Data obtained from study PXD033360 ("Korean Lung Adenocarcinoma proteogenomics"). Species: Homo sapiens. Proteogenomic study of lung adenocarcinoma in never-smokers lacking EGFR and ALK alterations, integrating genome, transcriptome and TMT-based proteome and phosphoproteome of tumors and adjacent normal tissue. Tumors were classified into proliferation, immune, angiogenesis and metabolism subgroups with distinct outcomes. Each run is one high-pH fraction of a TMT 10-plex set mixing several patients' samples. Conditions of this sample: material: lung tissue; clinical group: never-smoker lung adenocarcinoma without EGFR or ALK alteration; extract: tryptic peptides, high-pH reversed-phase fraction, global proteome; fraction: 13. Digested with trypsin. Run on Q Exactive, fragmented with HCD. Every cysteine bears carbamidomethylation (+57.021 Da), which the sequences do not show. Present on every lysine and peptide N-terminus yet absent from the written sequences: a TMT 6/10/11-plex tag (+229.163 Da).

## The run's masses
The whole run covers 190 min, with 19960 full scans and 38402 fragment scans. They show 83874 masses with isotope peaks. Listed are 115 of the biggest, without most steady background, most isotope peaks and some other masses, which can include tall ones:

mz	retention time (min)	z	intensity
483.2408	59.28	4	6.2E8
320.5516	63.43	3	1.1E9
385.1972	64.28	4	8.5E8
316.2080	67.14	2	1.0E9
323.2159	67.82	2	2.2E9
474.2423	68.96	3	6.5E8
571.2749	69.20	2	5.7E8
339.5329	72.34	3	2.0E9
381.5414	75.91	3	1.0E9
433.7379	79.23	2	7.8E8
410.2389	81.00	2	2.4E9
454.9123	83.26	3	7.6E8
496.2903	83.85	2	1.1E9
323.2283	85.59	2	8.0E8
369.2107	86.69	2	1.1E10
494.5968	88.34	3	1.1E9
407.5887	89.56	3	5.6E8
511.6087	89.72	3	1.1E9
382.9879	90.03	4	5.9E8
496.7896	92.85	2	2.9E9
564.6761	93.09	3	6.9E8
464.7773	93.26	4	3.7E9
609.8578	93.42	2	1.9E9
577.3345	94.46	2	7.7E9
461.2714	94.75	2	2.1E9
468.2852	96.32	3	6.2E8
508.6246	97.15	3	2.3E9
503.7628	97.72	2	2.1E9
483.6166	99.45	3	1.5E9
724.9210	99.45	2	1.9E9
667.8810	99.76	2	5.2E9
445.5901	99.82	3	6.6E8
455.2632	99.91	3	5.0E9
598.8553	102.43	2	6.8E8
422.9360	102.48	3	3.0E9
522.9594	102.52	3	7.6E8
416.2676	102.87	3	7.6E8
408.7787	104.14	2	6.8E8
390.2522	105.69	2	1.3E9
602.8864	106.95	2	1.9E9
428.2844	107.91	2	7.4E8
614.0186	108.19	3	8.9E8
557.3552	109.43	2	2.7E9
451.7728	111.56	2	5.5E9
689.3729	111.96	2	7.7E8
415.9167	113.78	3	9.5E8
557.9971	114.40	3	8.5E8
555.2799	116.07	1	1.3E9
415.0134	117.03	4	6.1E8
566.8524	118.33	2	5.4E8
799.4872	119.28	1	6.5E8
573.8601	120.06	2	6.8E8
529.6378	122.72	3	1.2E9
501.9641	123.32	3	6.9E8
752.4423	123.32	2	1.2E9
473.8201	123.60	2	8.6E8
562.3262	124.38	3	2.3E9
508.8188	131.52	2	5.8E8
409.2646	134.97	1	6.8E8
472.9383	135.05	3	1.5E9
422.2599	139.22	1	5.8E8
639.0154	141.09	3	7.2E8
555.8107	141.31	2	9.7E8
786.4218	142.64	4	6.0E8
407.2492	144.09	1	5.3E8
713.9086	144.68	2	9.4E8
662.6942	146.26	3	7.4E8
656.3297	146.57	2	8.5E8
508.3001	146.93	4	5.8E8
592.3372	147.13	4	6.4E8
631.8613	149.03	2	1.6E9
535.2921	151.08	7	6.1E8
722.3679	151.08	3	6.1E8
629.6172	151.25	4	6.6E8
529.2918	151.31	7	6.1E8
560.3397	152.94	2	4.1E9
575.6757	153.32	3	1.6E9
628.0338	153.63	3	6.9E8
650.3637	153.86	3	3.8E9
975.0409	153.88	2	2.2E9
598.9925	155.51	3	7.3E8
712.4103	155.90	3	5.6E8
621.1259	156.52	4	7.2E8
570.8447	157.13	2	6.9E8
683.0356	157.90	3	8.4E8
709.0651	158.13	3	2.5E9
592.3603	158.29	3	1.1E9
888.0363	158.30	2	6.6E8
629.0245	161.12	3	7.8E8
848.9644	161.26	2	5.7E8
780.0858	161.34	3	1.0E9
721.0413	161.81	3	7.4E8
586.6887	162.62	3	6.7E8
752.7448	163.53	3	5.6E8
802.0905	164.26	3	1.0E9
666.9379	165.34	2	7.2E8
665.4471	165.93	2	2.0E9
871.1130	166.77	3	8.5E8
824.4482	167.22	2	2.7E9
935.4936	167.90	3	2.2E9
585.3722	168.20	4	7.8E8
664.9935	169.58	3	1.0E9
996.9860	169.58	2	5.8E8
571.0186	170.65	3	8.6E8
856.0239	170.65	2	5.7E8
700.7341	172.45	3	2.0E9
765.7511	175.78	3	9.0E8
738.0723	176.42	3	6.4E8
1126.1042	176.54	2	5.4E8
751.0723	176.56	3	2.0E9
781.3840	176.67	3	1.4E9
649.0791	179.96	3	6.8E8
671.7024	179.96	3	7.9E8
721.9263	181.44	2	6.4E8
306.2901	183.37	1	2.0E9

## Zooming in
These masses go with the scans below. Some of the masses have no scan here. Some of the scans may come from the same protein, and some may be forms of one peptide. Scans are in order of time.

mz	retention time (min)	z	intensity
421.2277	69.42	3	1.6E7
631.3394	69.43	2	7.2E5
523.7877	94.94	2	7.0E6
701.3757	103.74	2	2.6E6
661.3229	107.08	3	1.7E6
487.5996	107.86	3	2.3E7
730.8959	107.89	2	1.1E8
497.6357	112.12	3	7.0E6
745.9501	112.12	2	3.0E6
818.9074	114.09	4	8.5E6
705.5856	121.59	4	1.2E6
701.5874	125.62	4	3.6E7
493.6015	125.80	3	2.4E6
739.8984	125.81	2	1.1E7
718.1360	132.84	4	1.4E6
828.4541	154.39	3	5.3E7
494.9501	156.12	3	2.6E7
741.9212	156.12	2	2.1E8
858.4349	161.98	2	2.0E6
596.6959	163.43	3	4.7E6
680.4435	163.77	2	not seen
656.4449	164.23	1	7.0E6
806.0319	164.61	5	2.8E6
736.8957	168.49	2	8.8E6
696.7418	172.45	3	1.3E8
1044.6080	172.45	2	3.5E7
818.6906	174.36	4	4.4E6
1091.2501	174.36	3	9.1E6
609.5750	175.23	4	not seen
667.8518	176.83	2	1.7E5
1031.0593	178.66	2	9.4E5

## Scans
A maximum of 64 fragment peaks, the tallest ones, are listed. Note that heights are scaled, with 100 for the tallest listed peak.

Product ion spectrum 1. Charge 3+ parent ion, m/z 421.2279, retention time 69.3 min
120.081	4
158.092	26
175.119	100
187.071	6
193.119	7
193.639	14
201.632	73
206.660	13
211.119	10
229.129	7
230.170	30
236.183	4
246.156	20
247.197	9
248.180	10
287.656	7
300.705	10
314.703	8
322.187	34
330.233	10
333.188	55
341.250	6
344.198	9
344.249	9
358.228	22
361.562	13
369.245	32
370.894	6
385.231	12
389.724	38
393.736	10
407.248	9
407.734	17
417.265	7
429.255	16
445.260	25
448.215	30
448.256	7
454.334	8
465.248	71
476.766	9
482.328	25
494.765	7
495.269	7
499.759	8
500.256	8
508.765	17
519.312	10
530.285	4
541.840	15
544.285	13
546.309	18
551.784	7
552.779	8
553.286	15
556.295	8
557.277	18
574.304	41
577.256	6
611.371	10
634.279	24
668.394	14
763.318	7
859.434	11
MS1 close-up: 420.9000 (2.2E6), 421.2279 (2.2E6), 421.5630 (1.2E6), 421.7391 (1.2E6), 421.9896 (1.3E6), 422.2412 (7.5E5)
Top hit: RLEGEDSAR (firm)
Protein: Phosphoenolpyruvate carboxykinase [GTP], mitochondrial (PCK2, Q16822)
Assigned peaks:
- y1, 175.119
- b6++, 465.248
- y3, 333.188
- y4, 448.215
- whole tag, 230.170
- y1-NH3, 158.092
- b2-NH3, 482.328
- y6, 634.279
- y2, 246.156
- b7++, 508.765
- b5++, 407.734
- b4-NH3, 668.394
- b1++, 193.639
- b8++, 544.285
- b3-NH3, 611.371
- b3++, 314.703
- b7-NH3++, 500.256
- b7-H2O++, 499.759
- y2-NH3, 229.129
- y7, 763.318
- int. EG, 187.071
- y5, 577.256

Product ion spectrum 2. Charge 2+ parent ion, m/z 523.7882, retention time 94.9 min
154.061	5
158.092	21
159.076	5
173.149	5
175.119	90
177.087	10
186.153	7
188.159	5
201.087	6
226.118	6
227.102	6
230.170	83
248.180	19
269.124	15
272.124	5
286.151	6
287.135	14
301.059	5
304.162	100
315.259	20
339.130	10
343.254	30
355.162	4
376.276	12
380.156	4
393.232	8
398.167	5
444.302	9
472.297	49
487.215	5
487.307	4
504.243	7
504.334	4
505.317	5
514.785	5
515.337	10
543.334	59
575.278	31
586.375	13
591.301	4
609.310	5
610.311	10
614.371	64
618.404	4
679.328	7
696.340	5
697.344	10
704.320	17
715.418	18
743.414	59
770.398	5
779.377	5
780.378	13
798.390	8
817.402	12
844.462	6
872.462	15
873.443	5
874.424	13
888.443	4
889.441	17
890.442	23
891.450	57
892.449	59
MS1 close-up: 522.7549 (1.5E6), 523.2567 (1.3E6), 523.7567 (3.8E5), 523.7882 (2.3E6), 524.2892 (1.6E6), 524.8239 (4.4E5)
Top hit: IEAAEER (fair) / LEAAEER (speculative)
The I/L forms fit the peaks equally well.
Protein: Calnexin (CANX, P27824) (or a close relative)
Assigned peaks under the best match:
- y2, 304.162
- y1, 175.119
- whole tag, 230.170
- b4, 614.371
- b5, 743.414
- b3, 543.334
- b2, 472.297
- y5, 575.278
- b1, 343.254
- y1-NH3, 158.092
- a1, 315.259
- a5, 715.418
- y6, 704.320
- b6, 872.462
- y2-NH3, 287.135
- a4, 586.375
- a3, 515.337
- a2, 444.302
- y4, 504.243
- a6, 844.462
- int. EA, 201.087
- y2-H2O, 286.151
- y4-NH3, 487.215
- int. EAA, 272.124
- prec-H2O++, 514.785

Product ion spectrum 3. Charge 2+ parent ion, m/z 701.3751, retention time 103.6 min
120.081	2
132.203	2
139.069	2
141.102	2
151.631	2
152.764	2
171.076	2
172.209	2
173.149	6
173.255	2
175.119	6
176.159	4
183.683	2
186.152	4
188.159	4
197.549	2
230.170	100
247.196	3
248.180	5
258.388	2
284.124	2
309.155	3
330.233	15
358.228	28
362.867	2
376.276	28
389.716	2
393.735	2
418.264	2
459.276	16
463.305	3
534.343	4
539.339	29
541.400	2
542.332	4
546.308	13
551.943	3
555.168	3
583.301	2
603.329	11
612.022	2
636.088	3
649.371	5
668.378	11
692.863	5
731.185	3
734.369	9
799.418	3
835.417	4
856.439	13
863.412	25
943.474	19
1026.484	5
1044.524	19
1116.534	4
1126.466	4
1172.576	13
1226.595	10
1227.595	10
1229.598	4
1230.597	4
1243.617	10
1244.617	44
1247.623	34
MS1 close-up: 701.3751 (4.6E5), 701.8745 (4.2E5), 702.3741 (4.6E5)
Top hit: QTSGMEYK (firm)
Protein: Calnexin (CANX, P27824)
Assigned peaks:
- whole tag, 230.170
- y2, 539.339
- b1, 358.228
- y1, 376.276
- b6, 863.412
- y7, 1044.524
- y6, 943.474
- b2, 459.276
- a1, 330.233
- b3, 546.308
- y5, 856.439
- y3, 668.378
- b4, 603.329
- b5, 734.369
- prec-NH3++, 692.863
- a6, 835.417
- y4, 799.418

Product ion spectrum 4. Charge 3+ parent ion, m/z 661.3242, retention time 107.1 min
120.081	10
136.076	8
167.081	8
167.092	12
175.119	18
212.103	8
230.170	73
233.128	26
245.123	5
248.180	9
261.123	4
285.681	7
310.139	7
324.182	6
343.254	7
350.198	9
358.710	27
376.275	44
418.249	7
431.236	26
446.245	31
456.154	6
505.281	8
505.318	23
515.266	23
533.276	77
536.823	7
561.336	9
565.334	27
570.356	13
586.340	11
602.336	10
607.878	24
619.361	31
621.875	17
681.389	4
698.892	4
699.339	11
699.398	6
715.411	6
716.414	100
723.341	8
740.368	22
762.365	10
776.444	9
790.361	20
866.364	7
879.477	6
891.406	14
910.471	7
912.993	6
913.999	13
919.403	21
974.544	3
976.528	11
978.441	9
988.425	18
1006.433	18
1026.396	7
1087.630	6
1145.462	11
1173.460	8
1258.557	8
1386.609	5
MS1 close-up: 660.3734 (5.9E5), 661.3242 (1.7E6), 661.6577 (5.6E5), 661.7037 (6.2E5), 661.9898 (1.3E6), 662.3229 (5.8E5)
Top hit: SESPCESPYPNEK (firm)
Protein: THO complex subunit 2 (THOC2, Q8NI27)
Assigned peaks:
- y4, 716.414
- b3, 533.276
- whole tag, 230.170
- y1, 376.275
- y3, 619.361
- b2, 446.245
- y4++, 358.710
- int. PY-CO, 233.128
- y5-H2O++, 431.236
- y2, 505.318
- b3-H2O, 515.266
- b6, 919.403
- b5, 790.361
- b7, 1006.433
- b7-H2O, 988.425
- a6, 891.406
- y6, 976.528
- a5, 762.365
- y3-NH3, 602.336
- a7, 978.441
- y4-NH3++, 350.198
- int. PN, 212.103
- Imm-Y, 136.076
- a3, 505.281
- a2, 418.249
- y5, 879.477
- int. PY, 261.123

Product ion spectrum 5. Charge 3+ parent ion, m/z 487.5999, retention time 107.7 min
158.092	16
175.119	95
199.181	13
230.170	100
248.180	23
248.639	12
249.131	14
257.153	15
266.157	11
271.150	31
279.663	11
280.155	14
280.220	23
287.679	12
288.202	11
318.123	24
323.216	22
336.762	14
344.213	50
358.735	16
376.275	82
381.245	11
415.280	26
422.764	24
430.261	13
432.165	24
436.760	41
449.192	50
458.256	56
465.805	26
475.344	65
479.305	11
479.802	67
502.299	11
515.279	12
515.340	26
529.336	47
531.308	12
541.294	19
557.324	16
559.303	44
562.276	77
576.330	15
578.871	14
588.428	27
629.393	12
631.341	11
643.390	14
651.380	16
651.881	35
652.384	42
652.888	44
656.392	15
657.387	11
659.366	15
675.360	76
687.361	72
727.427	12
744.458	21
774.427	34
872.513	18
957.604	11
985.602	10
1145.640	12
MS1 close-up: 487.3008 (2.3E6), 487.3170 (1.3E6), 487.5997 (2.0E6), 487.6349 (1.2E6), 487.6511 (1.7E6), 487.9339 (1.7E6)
Top hit: NNTQVLINCR (firm)
Protein: Small nuclear ribonucleoprotein Sm D2 (SNRPD2, P62316)
Assigned peaks:
- whole tag, 230.170
- y1, 175.119
- y4, 562.276
- y5, 675.360
- b4, 687.361
- b2, 458.256
- y3, 449.192
- b1, 344.213
- b3, 559.303
- y6, 774.427
- y3-NH3, 432.165
- y2-NH3, 318.123
- b3-H2O, 541.294
- y1-NH3, 158.092
- a4, 659.366
- a2, 430.261
- a3, 531.308

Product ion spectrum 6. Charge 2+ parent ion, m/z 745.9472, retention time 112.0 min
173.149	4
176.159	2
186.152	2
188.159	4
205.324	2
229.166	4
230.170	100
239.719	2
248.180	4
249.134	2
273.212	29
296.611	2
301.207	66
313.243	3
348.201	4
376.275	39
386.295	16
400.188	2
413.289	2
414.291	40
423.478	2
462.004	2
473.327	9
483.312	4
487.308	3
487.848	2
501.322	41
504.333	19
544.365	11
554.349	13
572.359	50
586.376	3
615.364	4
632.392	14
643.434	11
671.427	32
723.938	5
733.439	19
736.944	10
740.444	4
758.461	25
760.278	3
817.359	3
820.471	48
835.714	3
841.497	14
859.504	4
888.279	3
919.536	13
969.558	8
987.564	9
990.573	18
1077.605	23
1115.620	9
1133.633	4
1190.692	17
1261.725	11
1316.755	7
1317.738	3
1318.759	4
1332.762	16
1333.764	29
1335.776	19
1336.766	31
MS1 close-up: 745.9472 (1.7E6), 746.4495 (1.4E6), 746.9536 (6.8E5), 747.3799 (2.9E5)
Top hit: ALSAVSTQQK (firm)
Protein: Golgin subfamily A member 2 (GOLGA2, Q08379)
Assigned peaks:
- whole tag, 230.170
- b1, 301.207
- b4, 572.359
- y5, 820.471
- b3, 501.322
- b2, 414.291
- y1, 376.275
- b5, 671.427
- a1, 273.212
- b6, 758.461
- y8, 1077.605
- y2, 504.333
- y4, 733.439
- y7, 990.573
- y9, 1190.692
- a2, 386.295
- b7-H2O, 841.497
- y3, 632.392
- b4-H2O, 554.349
- y6, 919.536
- a4, 544.365
- a5, 643.434
- prec-H2O++, 736.944
- b9, 1115.620
- b8, 987.564
- a3, 473.327
- b8-H2O, 969.558
- y3-NH3, 615.364
- b7, 859.504
- b6-H2O, 740.444
- b3-H2O, 483.312
- y2-NH3, 487.308

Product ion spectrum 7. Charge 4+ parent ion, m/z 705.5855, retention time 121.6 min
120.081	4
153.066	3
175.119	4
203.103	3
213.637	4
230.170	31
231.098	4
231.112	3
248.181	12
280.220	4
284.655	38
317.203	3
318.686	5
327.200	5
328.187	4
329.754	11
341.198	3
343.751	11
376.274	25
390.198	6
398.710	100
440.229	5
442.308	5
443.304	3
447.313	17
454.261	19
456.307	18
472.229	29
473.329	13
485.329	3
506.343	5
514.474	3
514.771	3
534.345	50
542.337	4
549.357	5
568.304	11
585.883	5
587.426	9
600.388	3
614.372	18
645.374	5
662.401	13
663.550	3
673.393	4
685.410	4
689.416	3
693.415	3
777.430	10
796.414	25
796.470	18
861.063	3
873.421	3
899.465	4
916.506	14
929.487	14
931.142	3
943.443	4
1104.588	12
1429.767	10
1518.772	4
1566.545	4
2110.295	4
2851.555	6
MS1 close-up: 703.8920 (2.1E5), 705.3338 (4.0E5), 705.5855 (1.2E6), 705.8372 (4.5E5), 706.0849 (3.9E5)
Top hit: SHNLDM(ox)IQFTESCSM(ox)DQSAK (good)
Protein: Cathepsin E (CTSE, P14091)
Assigned peaks:
- b5++, 398.710
- y3, 534.345
- b3++, 284.655
- whole tag, 230.170
- b6++, 472.229
- b5, 796.414
- y1, 376.274
- b2, 454.261
- y2, 447.313
- y4, 662.401
- b3, 568.304
- y5, 777.430
- b5-NH3++, 390.198
- y4-NH3, 645.374
- int. TE, 231.098
- b6, 943.443
- Imm-F, 120.081
- b4++, 341.198
- b1, 317.203
- int. TE-CO, 203.103

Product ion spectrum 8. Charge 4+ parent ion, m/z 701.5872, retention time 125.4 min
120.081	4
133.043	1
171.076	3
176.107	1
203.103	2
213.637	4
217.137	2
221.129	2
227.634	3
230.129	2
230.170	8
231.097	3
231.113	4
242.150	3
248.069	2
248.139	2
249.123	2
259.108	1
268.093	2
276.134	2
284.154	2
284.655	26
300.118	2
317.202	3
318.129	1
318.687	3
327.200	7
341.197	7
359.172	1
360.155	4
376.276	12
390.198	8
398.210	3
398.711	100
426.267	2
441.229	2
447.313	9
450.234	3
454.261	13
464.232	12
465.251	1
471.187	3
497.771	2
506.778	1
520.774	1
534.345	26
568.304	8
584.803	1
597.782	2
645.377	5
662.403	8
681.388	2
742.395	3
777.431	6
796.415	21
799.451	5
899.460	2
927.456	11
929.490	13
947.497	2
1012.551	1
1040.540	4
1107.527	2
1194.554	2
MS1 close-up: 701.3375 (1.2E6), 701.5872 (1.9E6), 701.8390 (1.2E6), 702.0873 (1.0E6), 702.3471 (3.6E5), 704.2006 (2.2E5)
Compared with scan 7, the neutral mass is about 15.99 Da lighter. The peaks in common include that scan's b4++, b5, b5++, y1, y2, y3, y4 and y5. Shifted by that mass, divided by the ion's charge: scan 7's b6 to 927.456, b6++ to 464.232.
Top hit: SHNLDMIQFTESCSM(ox)DQSAK (good)
Protein: Cathepsin E (CTSE, P14091)
Assigned peaks:
- b5++, 398.711
- b3++, 284.655
- y3, 534.345
- b5, 796.415
- b2, 454.261
- b6++, 464.232
- y1, 376.276
- b6, 927.456
- y2, 447.313
- b5-NH3++, 390.198
- y4, 662.403
- whole tag, 230.170
- b3, 568.304
- b4++, 341.197
- y5, 777.431
- y4-NH3, 645.377
- Imm-F, 120.081
- int. FT-H2O, 231.113
- b7, 1040.540
- int. TE, 231.097
- b1, 317.202
- b2++, 227.634
- int. IQ, 242.150
- b4, 681.388
- int. QF-CO, 248.139
- a2, 426.267
- y9-CH4SO, 1194.554
- y7-CH4SO, 947.497
- a6, 899.460
- int. TES-H2O, 300.118
- int. TE-CO, 203.103
- int. SC, 248.069
- y8-CH4SO, 1107.527
- int. FT, 249.123
- int. FT-CO, 221.129
- int. QF, 276.134
- Imm-C(cam), 133.043
- int. TES, 318.129
- b7++, 520.774
- b8++, 584.803
- a7, 1012.551

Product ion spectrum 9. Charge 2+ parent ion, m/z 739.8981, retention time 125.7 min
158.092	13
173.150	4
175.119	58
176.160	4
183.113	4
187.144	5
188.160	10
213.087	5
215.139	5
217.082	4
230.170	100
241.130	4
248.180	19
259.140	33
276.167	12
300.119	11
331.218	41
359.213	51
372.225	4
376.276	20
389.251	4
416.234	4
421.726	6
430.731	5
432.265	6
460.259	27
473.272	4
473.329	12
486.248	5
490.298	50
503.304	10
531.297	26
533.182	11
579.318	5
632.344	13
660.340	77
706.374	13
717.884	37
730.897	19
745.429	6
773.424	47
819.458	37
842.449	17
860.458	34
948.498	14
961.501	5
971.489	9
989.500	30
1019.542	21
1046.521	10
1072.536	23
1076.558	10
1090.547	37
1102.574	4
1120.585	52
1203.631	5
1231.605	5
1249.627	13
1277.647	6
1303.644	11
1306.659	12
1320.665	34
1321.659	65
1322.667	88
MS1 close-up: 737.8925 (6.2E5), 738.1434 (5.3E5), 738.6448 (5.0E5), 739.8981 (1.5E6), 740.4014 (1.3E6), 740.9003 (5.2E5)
Top hit: ETAELSETLTR (firm)
Protein: Phostensin (PPP1R18, Q6NYC8)
Assigned peaks:
- whole tag, 230.170
- b4, 660.340
- y1, 175.119
- y10, 1120.585
- b1, 359.213
- y4, 490.298
- b5, 773.424
- a1, 331.218
- b8, 1090.547
- y7, 819.458
- b6, 860.458
- y2-NH3, 259.140
- b7, 989.500
- b2, 460.259
- b3, 531.297
- b8-H2O, 1072.536
- y9, 1019.542
- prec-H2O++, 730.897
- b6-H2O, 842.449
- y8, 948.498
- y1-NH3, 158.092
- y6, 706.374
- a4, 632.344
- y2, 276.167
- a3, 503.304
- b7-H2O, 971.489
- a2, 432.265
- a5, 745.429
- int. TL, 215.139
- b9, 1203.631
- int. TL-CO, 187.144
- a7, 961.501
- y3, 389.251
- y10-H2O, 1102.574
- int. SE, 217.082
- y3-NH3, 372.225
- y4-NH3, 473.272

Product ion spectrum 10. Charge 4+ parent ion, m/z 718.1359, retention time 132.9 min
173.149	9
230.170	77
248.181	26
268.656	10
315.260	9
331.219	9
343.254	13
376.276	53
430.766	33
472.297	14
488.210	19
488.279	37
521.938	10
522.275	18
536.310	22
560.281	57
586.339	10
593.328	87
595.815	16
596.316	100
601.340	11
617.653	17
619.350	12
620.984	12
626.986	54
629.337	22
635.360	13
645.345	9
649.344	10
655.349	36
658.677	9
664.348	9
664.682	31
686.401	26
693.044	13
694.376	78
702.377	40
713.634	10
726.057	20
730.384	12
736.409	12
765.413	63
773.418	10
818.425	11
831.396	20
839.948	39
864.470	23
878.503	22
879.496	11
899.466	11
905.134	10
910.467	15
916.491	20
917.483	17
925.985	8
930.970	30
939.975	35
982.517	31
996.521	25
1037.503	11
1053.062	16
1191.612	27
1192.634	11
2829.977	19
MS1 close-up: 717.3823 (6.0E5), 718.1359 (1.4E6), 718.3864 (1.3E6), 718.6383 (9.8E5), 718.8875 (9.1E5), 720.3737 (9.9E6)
Top hit: TKGDDTDTRDDISILATGCK (firm)
Protein: TP53-binding protein 1 (TP53BP1, Q12888)
Assigned peaks:
- b7++, 596.316
- y3, 593.328
- y4, 694.376
- whole tag, 230.170
- y5, 765.413
- b11+++, 560.281
- b13+++, 626.986
- y1, 376.276
- b15+++, 702.377
- y13++, 839.948
- b5++, 488.279
- b13++, 939.975
- b4++, 430.766
- b14+++, 664.682
- b13-H2O++, 930.970
- b14++, 996.521
- y2, 536.310
- y6, 878.503
- b16+++, 726.057
- int. DTRD, 488.210
- b10+++ 13C, 522.275
- b15++, 1053.062
- prec-H2O++++, 713.634
- y2++, 268.656
- b10+++, 521.938
- b1, 331.219
- int. KGDD, 645.345

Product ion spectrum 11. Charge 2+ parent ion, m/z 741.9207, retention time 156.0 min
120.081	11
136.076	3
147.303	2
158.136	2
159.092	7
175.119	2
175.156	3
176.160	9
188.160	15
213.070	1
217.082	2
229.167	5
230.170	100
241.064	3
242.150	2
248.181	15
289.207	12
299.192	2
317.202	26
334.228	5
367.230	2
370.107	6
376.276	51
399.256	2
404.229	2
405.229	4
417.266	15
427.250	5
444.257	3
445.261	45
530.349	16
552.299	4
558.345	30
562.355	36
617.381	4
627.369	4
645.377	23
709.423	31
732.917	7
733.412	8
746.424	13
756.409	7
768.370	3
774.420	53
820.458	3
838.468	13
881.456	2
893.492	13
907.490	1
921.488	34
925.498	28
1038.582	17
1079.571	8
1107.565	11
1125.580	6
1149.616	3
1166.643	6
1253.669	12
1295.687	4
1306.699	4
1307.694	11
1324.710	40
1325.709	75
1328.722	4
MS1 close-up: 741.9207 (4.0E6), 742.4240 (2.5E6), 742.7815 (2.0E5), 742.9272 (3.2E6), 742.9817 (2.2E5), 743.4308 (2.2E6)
Top hit: SQLSEFWK (firm)
Protein: Cathepsin E (CTSE, P14091)
Assigned peaks:
- whole tag, 230.170
- b5, 774.420
- y1, 376.276
- b2, 445.261
- y2, 562.355
- b6, 921.488
- y3, 709.423
- b3, 558.345
- y5, 925.498
- b1, 317.202
- b4, 645.377
- y6, 1038.582
- a3, 530.349
- a2, 417.266
- a5, 746.424
- y4, 838.468
- a6, 893.492
- a1, 289.207
- b7, 1107.565
- Imm-F, 120.081
- a7, 1079.571
- prec-NH3++, 733.412
- b5-H2O, 756.409
- Imm-W, 159.092
- prec-H2O++, 732.917
- y7, 1166.643
- b2-H2O, 427.250
- a4, 617.381
- b4-H2O, 627.369
- y7-NH3, 1149.616
- y4-H2O, 820.458
- int. QL, 242.150
- int. SE, 217.082
- y5-H2O, 907.490

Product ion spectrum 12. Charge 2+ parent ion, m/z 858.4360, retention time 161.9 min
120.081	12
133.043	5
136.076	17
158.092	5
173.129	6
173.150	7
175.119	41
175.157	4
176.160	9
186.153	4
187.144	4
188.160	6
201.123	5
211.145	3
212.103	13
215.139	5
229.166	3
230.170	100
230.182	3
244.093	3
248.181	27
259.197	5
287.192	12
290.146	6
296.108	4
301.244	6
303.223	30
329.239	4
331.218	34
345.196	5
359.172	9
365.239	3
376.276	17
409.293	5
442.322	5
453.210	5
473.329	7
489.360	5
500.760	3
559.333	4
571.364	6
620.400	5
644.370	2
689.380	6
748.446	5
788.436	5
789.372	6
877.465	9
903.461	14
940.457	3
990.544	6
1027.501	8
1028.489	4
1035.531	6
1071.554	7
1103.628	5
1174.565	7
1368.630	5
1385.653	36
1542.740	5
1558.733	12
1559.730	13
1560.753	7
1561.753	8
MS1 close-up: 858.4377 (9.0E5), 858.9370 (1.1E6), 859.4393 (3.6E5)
Top hit: TPNFSTLLCYDR (firm)
Protein: THO complex subunit 2 (THOC2, Q8NI27)
Assigned peaks:
- whole tag, 230.170
- y1, 175.119
- y11, 1385.653
- b1, 331.218
- a1, 303.223
- Imm-Y, 136.076
- Imm-F, 120.081
- int. PNF, 359.172
- b6, 877.465
- y9, 1174.565
- y2, 290.146
- b7, 990.544
- b4, 689.380
- Imm-C(cam), 133.043
- b8, 1103.628
- y3, 453.210
- y1-NH3, 158.092
- y11-NH3, 1368.630
- y7, 940.457

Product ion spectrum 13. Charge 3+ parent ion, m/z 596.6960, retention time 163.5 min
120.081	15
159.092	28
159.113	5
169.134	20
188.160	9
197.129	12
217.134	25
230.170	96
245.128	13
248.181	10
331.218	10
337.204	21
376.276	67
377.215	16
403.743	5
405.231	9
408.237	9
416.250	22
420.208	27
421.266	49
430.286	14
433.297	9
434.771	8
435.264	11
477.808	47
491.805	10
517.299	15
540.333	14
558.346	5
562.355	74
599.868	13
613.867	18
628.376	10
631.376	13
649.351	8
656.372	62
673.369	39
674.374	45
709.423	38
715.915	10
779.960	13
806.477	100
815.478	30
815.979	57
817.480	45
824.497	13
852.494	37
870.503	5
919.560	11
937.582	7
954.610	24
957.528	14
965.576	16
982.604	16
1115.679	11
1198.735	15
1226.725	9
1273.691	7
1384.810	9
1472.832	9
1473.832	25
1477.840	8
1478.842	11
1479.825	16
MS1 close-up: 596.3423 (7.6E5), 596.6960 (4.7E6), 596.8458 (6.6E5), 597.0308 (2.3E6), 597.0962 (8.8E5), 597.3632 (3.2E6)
Top hit: WTRPVLPFWK (firm)
Protein: Sterol 26-hydroxylase, mitochondrial (CYP27A1, Q02318)
Assigned peaks:
- y4, 806.477
- whole tag, 230.170
- y2, 562.355
- y1, 376.276
- b3-NH3, 656.372
- y3, 709.423
- b5-NH3, 852.494
- Imm-W, 159.092
- int. PF-CO, 217.134
- a6, 954.610
- b1, 416.250
- b3++, 337.204
- int. PV-CO, 169.134
- b8++, 613.867
- b6-NH3, 965.576
- b4-NH3++, 377.215
- b6, 982.604
- b2, 517.299
- a8, 1198.735
- Imm-F, 120.081
- b7++, 540.333
- int. PF, 245.128
- int. PV, 197.129
- y7, 1115.679
- b5++, 435.264
- y5, 919.560
- b6++, 491.805
- b8, 1226.725
- y7++, 558.346
- y4++, 403.743

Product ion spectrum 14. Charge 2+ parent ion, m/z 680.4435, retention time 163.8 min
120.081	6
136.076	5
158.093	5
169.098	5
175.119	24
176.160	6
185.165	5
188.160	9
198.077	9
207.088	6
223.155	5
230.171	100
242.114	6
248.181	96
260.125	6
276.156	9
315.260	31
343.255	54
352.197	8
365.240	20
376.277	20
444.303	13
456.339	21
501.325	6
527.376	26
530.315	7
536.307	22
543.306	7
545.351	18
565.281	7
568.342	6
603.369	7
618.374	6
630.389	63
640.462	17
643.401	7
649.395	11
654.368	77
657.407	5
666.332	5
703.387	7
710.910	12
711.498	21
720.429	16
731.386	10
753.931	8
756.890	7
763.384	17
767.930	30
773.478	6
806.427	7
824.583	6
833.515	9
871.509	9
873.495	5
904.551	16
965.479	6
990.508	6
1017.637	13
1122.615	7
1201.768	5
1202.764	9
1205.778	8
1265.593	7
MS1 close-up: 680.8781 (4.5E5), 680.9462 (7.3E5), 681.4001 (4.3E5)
Top hit: LIALAICK (firm)
Protein: THO complex subunit 2 (THOC2, Q8NI27)
Assigned peaks:
- whole tag, 230.171
- b1, 343.255
- a1, 315.260
- b3, 527.376
- y2, 536.307
- b5, 711.498
- b2, 456.339
- y1, 376.277
- b4, 640.462
- y4, 720.429
- y6, 904.551
- y7, 1017.637
- y3, 649.395
- y5, 833.515
- b6, 824.583

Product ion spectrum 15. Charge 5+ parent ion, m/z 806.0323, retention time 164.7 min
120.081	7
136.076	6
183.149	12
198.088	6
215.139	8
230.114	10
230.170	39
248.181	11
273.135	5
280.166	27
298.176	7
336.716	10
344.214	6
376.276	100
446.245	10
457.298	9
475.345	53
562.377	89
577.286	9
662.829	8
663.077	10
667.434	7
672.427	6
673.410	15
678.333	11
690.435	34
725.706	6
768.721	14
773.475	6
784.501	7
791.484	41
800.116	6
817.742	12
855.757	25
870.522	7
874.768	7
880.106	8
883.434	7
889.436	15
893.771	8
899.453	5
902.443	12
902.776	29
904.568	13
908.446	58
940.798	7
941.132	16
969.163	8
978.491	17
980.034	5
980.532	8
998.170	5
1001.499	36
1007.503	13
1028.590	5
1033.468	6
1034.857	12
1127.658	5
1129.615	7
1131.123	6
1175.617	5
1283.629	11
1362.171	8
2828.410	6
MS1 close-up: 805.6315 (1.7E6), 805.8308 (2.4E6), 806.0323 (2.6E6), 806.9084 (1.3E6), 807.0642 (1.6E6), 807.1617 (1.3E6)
Top hit: SEMTPEELQKREEEEFNTGPLSVLTQSVK with an M+3 precursor (good)
Protein: Small nuclear ribonucleoprotein Sm D2 (SNRPD2, P62316)
Assigned peaks:
- y1, 376.276
- y3, 562.377
- b19+++, 908.446
- y2, 475.345
- y5, 791.484
- whole tag, 230.170
- y4, 690.435
- int. PLS-H2O, 280.166
- b17+++, 855.757
- b21+++, 978.491
- b20+++ 13C, 941.132
- y4-NH3, 673.410
- b18+++, 889.436
- b15+++, 768.721
- y6, 904.568
- b22+++, 1007.503
- b16+++, 817.742
- b4, 678.333
- int. TQ, 230.114
- y4-H2O++, 336.716
- b2, 446.245
- b3, 577.286
- y16-H2O++, 980.532
- b19++, 1362.171
- int. LT, 215.139
- Imm-F, 120.081
- b20+++, 940.798
- int. PLS, 298.176
- y5-H2O, 773.475
- b7, 1033.468
- y4-H2O, 672.427
- b14+++, 725.706

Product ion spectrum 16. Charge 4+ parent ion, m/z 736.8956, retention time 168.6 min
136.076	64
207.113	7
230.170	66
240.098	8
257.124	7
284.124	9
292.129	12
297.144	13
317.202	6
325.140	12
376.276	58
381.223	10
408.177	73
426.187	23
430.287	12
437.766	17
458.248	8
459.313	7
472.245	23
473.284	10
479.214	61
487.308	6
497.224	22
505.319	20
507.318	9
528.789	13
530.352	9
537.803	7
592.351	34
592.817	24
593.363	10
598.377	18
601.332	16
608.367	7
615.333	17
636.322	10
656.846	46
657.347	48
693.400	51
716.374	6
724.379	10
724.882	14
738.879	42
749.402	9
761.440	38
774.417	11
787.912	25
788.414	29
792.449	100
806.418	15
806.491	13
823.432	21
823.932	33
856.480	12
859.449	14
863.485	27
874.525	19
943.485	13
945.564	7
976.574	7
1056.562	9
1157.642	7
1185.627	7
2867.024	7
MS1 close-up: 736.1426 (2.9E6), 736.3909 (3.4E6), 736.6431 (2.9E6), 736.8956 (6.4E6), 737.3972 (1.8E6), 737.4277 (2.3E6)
Top hit: DQYLGHLQQYVAAYQQLTSEK with an M+3 precursor (firm)
Protein: Golgin subfamily A member 2 (GOLGA2, Q08379)
Assigned peaks:
- whole tag, 230.170
- Imm-Y, 136.076
- y1, 376.276
- y4, 693.400
- b9++ 13C, 657.347
- b9++, 656.846
- y3, 592.351
- b12++ 13C, 823.932
- b5-H2O, 788.414
- b11++, 787.912
- b8++, 592.817
- b6++, 472.245
- b12++, 823.432
- y2, 505.319
- b5, 806.418
- y5, 806.491
- b7++, 528.789
- b6, 943.485
- b3, 636.322
- b4, 749.402
- b7, 1056.562
- y2-H2O, 487.308
- a1, 317.202

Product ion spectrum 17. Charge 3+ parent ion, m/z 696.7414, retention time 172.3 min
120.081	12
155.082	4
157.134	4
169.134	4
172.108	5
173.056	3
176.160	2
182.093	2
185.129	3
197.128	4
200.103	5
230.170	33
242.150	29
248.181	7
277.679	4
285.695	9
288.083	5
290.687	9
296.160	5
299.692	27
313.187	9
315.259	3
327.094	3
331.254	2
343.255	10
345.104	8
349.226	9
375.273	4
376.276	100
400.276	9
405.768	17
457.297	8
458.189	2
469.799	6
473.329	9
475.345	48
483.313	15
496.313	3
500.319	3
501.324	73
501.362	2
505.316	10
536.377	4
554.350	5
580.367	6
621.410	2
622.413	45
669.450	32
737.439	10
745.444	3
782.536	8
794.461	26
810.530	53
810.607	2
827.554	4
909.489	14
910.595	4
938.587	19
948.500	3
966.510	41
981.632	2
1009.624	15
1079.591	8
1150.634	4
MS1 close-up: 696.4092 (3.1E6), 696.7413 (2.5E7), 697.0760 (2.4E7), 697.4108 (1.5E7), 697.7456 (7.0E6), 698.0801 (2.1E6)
Top hit: LGTPVLQALGDGDFVK (firm)
Protein: Phosphoenolpyruvate carboxykinase [GTP], mitochondrial (PCK2, Q16822)
Assigned peaks:
- y1, 376.276
- b3, 501.324
- b6, 810.530
- y2, 475.345
- y3, 622.413
- y7, 966.510
- whole tag, 230.170
- int. LQ, 242.150
- y5, 794.461
- b7, 938.587
- b3-H2O, 483.313
- b8, 1009.624
- y6, 909.489
- Imm-F, 120.081
- y4, 737.439
- b1, 343.255
- b2, 400.276
- a3, 473.329
- int. LQA, 313.187
- int. GDGD, 345.104
- a6, 782.536
- y8, 1079.591
- b4-H2O, 580.367
- int. QA-CO, 172.108
- int. QA, 200.103
- int. DGD, 288.083
- int. AL-CO, 157.134
- y9, 1150.634
- a7, 910.595
- int. PV-CO, 169.134
- int. PV, 197.128
- a1, 315.259
- y7-H2O, 948.500
- int. GD, 173.056
- int. AL, 185.129
- a8, 981.632

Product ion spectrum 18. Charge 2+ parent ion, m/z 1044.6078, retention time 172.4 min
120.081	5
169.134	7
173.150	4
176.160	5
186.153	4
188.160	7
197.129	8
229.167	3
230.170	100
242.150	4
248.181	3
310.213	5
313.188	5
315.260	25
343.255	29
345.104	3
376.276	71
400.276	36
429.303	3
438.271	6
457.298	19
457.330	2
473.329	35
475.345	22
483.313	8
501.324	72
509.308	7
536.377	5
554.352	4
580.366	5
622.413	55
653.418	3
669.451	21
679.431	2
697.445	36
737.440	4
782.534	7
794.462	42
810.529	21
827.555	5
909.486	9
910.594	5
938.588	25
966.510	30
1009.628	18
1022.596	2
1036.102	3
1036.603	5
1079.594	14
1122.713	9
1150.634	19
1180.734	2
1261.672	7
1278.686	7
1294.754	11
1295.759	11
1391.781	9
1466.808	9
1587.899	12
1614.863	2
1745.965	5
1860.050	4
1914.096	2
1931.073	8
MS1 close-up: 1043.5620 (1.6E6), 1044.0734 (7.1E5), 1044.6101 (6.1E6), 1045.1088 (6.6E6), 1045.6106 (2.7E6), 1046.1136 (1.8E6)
Same neutral mass as scan 17, at another charge and at about the same time. Recurring here: scan 17's y2, y3, y4, y5, y6, y7, y8 and y9.
Top hit: LGTPVLQALGDGDFVK (firm)
Protein: Phosphoenolpyruvate carboxykinase [GTP], mitochondrial (PCK2, Q16822)
Assigned peaks:
- whole tag, 230.170
- b3, 501.324
- y1, 376.276
- y3, 622.413
- y5, 794.462
- b2, 400.276
- b5, 697.445
- a3, 473.329
- y7, 966.510
- b1, 343.255
- b7, 938.588
- a1, 315.260
- y2, 475.345
- b6, 810.529
- a5, 669.451
- y9, 1150.634
- b8, 1009.628
- y8, 1079.594
- y13, 1587.899
- b11 13C, 1295.759
- b11, 1294.754
- b9, 1122.713
- b13, 1466.808
- y11, 1391.781
- y6, 909.486
- int. PV, 197.129
- b3-H2O, 483.313
- a6, 782.534
- int. PV-CO, 169.134
- y10, 1278.686
- y10-NH3, 1261.672
- int. PVLQA, 509.308
- int. PVLQ, 438.271
- a7, 910.594
- int. PVL, 310.213
- prec-NH3++ 13C, 1036.603
- Imm-F, 120.081
- b4-H2O, 580.366
- int. LQA, 313.188
- y15, 1745.965
- int. LQ, 242.150
- y4, 737.440
- prec-NH3++, 1036.102
- int. GDGD, 345.104
- b5-H2O, 679.431
- y2-H2O, 457.330

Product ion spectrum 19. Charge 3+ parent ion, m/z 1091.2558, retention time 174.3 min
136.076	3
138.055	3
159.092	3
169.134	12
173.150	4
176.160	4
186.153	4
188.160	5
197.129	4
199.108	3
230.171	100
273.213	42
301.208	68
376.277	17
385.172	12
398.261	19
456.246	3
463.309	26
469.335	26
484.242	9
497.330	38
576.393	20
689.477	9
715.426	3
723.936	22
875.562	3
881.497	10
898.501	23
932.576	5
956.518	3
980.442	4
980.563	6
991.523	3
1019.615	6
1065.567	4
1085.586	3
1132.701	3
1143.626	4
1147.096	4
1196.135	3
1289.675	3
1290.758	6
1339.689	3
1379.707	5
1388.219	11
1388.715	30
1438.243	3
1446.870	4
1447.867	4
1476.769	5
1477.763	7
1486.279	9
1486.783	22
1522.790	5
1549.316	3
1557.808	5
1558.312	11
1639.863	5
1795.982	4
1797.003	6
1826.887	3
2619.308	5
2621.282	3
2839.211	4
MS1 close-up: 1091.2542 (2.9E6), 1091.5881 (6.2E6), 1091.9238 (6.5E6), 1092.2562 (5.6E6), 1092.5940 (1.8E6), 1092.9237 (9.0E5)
Top hit: APVPTGEVYFADSFDRGTLSGWILSK (firm)
Protein: Calnexin (CANX, P27824)
Assigned peaks:
- whole tag, 230.171
- b1, 301.208
- a1, 273.213
- b3, 497.330
- y23++ 13C, 1388.715
- y2, 463.309
- a3, 469.335
- y14++, 898.501
- y25++ 13C, 1486.783
- y11++, 723.936
- y3, 576.393
- b2, 398.261
- y1, 376.277
- int. PTGE, 385.172
- int. PV-CO, 169.134
- y23++, 1388.219
- b7, 881.497
- y4, 689.477
- y25++, 1486.279
- int. PTGEV, 484.242
- y25-NH3++, 1477.763
- b8, 980.563
- y7, 1019.615
- y10, 1290.758
- y23-NH3++, 1379.707
- b12, 1476.769
- y6, 932.576
- y11 13C, 1447.867
- int. PV, 197.129
- y11, 1446.870
- b9, 1143.626
- y14, 1795.982
- y11-NH3++, 715.426
- Imm-W, 159.092
- y19++, 1196.135
- prec-NH3+++, 1085.586
- y22++, 1339.689
- y8, 1132.701
- int. PT, 199.108
- Imm-Y, 136.076
- y5, 875.562

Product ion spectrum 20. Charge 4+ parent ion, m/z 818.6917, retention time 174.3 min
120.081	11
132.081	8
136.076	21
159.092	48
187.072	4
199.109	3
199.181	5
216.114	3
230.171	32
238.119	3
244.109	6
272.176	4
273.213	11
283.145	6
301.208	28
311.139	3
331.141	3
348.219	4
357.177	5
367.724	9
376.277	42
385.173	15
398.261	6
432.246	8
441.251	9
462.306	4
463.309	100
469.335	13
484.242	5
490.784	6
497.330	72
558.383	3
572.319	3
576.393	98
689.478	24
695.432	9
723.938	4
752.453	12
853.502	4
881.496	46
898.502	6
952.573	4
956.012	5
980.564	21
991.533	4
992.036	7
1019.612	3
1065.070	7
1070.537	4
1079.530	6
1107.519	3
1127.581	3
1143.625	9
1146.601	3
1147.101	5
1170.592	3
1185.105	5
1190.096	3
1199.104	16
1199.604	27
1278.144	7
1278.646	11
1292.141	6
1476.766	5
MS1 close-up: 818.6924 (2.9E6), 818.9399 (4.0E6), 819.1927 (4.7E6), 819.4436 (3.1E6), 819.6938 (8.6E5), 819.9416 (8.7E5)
The same neutral mass as scan 19, at another charge and at about the same time. The peaks in common include that scan's b12, y1, y2, y3, y4, y7, y11++ and y14++.
Top hit: APVPTGEVYFADSFDRGTLSGWILSK (firm)
Protein: Calnexin (CANX, P27824)
Assigned peaks:
- y2, 463.309
- y3, 576.393
- b3, 497.330
- Imm-W, 159.092
- b7, 881.496
- y1, 376.277
- whole tag, 230.171
- b1, 301.208
- b21++ 13C, 1199.604
- y4, 689.478
- b8, 980.564
- Imm-Y, 136.076
- b21++, 1199.104
- int. PTGE, 385.173
- a3, 469.335
- b6, 752.453
- Imm-F, 120.081
- a1, 273.213
- b5, 695.432
- b9, 1143.625
- y16++ 13C, 992.036
- y17++, 1065.070
- b2, 398.261
- y14++, 898.502
- int. YF-CO, 283.145
- b22++, 1292.141
- int. GW, 244.109
- y18++ 13C, 1147.101
- b12, 1476.766
- y15++, 956.012
- int. PTGEV, 484.242
- a7, 853.502
- int. GE, 187.072
- y16++, 991.533
- y11++, 723.938
- a8, 952.573
- b18++, 1070.537
- b20++, 1170.592
- b21-H2O++, 1190.096
- int. SGW, 331.141
- y7, 1019.612
- int. GW-CO, 216.114
- int. PT, 199.109
- y18++, 1146.601
- y3-H2O, 558.383
- int. YF, 311.139

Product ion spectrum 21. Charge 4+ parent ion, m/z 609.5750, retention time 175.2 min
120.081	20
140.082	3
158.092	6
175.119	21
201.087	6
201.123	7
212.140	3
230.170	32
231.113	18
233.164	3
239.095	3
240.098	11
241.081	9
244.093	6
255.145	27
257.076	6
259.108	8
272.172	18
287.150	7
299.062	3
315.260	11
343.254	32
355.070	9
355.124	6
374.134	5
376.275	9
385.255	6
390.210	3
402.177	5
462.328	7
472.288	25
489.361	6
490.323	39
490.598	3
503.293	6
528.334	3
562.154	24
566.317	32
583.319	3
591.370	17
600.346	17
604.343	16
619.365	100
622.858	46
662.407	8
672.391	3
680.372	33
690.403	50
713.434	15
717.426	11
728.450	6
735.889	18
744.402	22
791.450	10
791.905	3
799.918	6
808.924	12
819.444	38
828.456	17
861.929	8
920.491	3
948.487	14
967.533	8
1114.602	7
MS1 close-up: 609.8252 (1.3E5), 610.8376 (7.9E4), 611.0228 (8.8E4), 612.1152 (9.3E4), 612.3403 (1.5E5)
Top hit: LFEAEEQDLFRDIQSLPR (firm)
Protein: EH domain-containing protein 3 (EHD3, Q9NZN3)
Assigned peaks:
- b3, 619.365
- b4, 690.403
- y10++, 622.858
- b2, 490.323
- b5, 819.444
- y11++, 680.372
- y9++, 566.317
- whole tag, 230.170
- b1, 343.254
- y2-NH3, 255.145
- y4, 472.288
- y12++, 744.402
- y1, 175.119
- Imm-F, 120.081
- y2, 272.172
- y12-NH3++, 735.889
- a3, 591.370
- y7, 828.456
- y5, 600.346
- y6, 713.434
- b6, 948.487
- y13++, 808.924
- a1, 315.260
- a5, 791.450
- y8-NH3, 967.533
- a4, 662.407
- b12++, 861.929
- int. SL, 201.123
- a2, 462.328
- y9-NH3, 1114.602
- y3, 385.255
- int. QD, 244.093
- y13-H2O++, 799.918
- int. EA, 201.087
- y1-NH3, 158.092
- b4-H2O, 672.391
- a6, 920.491
- y5-NH3, 583.319

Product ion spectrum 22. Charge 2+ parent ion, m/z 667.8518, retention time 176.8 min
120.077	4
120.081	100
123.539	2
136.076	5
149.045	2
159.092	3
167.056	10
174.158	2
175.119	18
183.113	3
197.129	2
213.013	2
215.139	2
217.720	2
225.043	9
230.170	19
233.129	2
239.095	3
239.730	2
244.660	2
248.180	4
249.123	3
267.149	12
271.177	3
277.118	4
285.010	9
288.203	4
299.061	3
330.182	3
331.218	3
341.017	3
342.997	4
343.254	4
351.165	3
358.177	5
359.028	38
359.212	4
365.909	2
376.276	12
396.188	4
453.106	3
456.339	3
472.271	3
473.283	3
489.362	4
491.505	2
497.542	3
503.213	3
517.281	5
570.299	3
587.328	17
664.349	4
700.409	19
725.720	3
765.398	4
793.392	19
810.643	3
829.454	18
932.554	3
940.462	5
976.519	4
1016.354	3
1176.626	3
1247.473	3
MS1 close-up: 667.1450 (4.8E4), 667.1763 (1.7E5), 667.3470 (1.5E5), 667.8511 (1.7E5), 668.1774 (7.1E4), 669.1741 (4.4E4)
Top hit: unidentified

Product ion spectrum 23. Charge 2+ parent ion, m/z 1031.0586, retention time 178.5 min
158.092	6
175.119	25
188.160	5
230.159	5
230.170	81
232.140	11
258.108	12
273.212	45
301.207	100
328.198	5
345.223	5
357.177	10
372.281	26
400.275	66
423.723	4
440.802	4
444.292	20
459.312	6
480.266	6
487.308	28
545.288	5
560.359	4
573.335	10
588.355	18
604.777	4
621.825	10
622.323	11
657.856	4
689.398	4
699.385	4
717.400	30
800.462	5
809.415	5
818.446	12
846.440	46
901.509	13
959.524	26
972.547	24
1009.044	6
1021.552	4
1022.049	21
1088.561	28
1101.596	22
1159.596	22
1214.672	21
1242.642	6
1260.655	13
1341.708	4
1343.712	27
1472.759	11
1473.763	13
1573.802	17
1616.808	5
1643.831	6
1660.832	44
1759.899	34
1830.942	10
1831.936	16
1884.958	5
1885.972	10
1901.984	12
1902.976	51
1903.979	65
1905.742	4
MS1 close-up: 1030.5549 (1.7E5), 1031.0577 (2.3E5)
Top hit: AVSTEELEATVQEVLGR with an M+1 precursor (firm)
Protein: Small integral membrane protein 22 (SMIM22, K7EJ46)
Assigned peaks:
- b1, 301.207
- whole tag, 230.170
- b2, 400.275
- b6, 846.440
- a1, 273.212
- y15, 1660.832
- y16, 1759.899
- b5, 717.400
- b3, 487.308
- b8, 1088.561
- y12, 1343.712
- a2, 372.281
- b7, 959.524
- y1, 175.119
- y9, 972.547
- y10, 1101.596
- b9, 1159.596
- y11, 1214.672
- prec-NH3++, 1022.049
- y4, 444.292
- b4, 588.355
- y14, 1573.802
- y13 13C, 1473.763
- b10, 1260.655
- y8, 901.509
- a6, 818.446
- int. QE, 258.108
- y13, 1472.759
- y2, 232.140
- y5, 573.335
- int. VQE, 357.177
- a3, 459.312
- b10-H2O, 1242.642
- y1-NH3, 158.092
- b13, 1616.808
- y3-NH3, 328.198
- y7, 800.462
- y3, 345.223
- prec-H2O++, 1021.552
- b5-H2O, 699.385
- b11-H2O, 1341.708
- a4, 560.359
- a5, 689.398

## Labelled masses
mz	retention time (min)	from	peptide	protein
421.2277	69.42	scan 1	RLEGEDSAR	PCK2
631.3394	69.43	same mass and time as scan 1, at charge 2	RLEGEDSAR	PCK2
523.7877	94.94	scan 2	IEAAEER (I or L uncertain)	CANX (or a close relative)
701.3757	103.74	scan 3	QTSGMEYK	CANX
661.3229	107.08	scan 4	SESPCESPYPNEK	THOC2
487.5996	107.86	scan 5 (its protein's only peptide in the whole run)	NNTQVLINCR	SNRPD2 (rests on one peptide)
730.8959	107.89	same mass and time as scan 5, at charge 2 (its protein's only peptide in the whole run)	NNTQVLINCR	SNRPD2 (rests on one peptide)
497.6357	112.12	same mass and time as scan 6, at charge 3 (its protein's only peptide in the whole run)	ALSAVSTQQK	GOLGA2 (rests on one peptide)
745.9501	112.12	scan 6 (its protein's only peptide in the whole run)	ALSAVSTQQK	GOLGA2 (rests on one peptide)
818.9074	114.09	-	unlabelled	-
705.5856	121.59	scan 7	SHNLDM(ox)IQFTESCSM(ox)DQSAK	CTSE
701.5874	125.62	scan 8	SHNLDMIQFTESCSM(ox)DQSAK	CTSE
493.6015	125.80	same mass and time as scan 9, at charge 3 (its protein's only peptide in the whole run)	ETAELSETLTR	PPP1R18 (rests on one peptide)
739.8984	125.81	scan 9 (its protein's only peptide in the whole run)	ETAELSETLTR	PPP1R18 (rests on one peptide)
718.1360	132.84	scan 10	TKGDDTDTRDDISILATGCK	TP53BP1
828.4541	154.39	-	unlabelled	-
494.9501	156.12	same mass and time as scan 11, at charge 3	SQLSEFWK	CTSE
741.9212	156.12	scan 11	SQLSEFWK	CTSE
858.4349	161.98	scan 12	TPNFSTLLCYDR	THOC2
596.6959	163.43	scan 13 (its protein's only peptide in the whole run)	WTRPVLPFWK	CYP27A1 (rests on one peptide)
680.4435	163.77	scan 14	LIALAICK	THOC2
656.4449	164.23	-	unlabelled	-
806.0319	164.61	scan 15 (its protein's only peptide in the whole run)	SEMTPEELQKREEEEFNTGPLSVLTQSVK with an M+3 precursor	SNRPD2 (rests on one peptide)
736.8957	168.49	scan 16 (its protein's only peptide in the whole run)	DQYLGHLQQYVAAYQQLTSEK with an M+3 precursor	GOLGA2 (rests on one peptide)
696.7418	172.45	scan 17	LGTPVLQALGDGDFVK	PCK2
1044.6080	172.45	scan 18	LGTPVLQALGDGDFVK	PCK2
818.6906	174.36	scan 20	APVPTGEVYFADSFDRGTLSGWILSK	CANX
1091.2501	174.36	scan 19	APVPTGEVYFADSFDRGTLSGWILSK	CANX
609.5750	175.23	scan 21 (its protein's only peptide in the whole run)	LFEAEEQDLFRDIQSLPR	EHD3 (rests on one peptide)
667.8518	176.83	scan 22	unlabelled	-
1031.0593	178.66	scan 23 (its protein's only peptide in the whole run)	AVSTEELEATVQEVLGR with an M+1 precursor	SMIM22 (rests on one peptide)

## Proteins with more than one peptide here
- Scans 1, 17 and 18: 2 peptides of Phosphoenolpyruvate carboxykinase [GTP], mitochondrial (PCK2, Q16822). These scans cover residues 194-209 and 561-569 of its 640 residues.
- Scans 2, 3, 19 and 20: 3 peptides of Calnexin (CANX, P27824). These scans cover residues 62-87, 474-480 and 508-515 of its 592 residues. 1 of the peptides could also come from a close relative.
- Scans 4, 12 and 14: 3 peptides of THO complex subunit 2 (THOC2, Q8NI27). These scans cover residues 378-385, 1008-1019 and 1514-1526 of its 1593 residues.
- Scans 5 and 15: 2 peptides of Small nuclear ribonucleoprotein Sm D2 (SNRPD2, P62316). These scans cover residues 9-47 of its 118 residues.
- Scans 6 and 16: 2 peptides of Golgin subfamily A member 2 (GOLGA2, Q08379). These scans cover residues 271-280 and 613-633 of its 1002 residues.
- Scans 7, 8 and 11: 2 peptides of Cathepsin E (CTSE, P14091). These scans cover residues 40-67 of its 396 residues.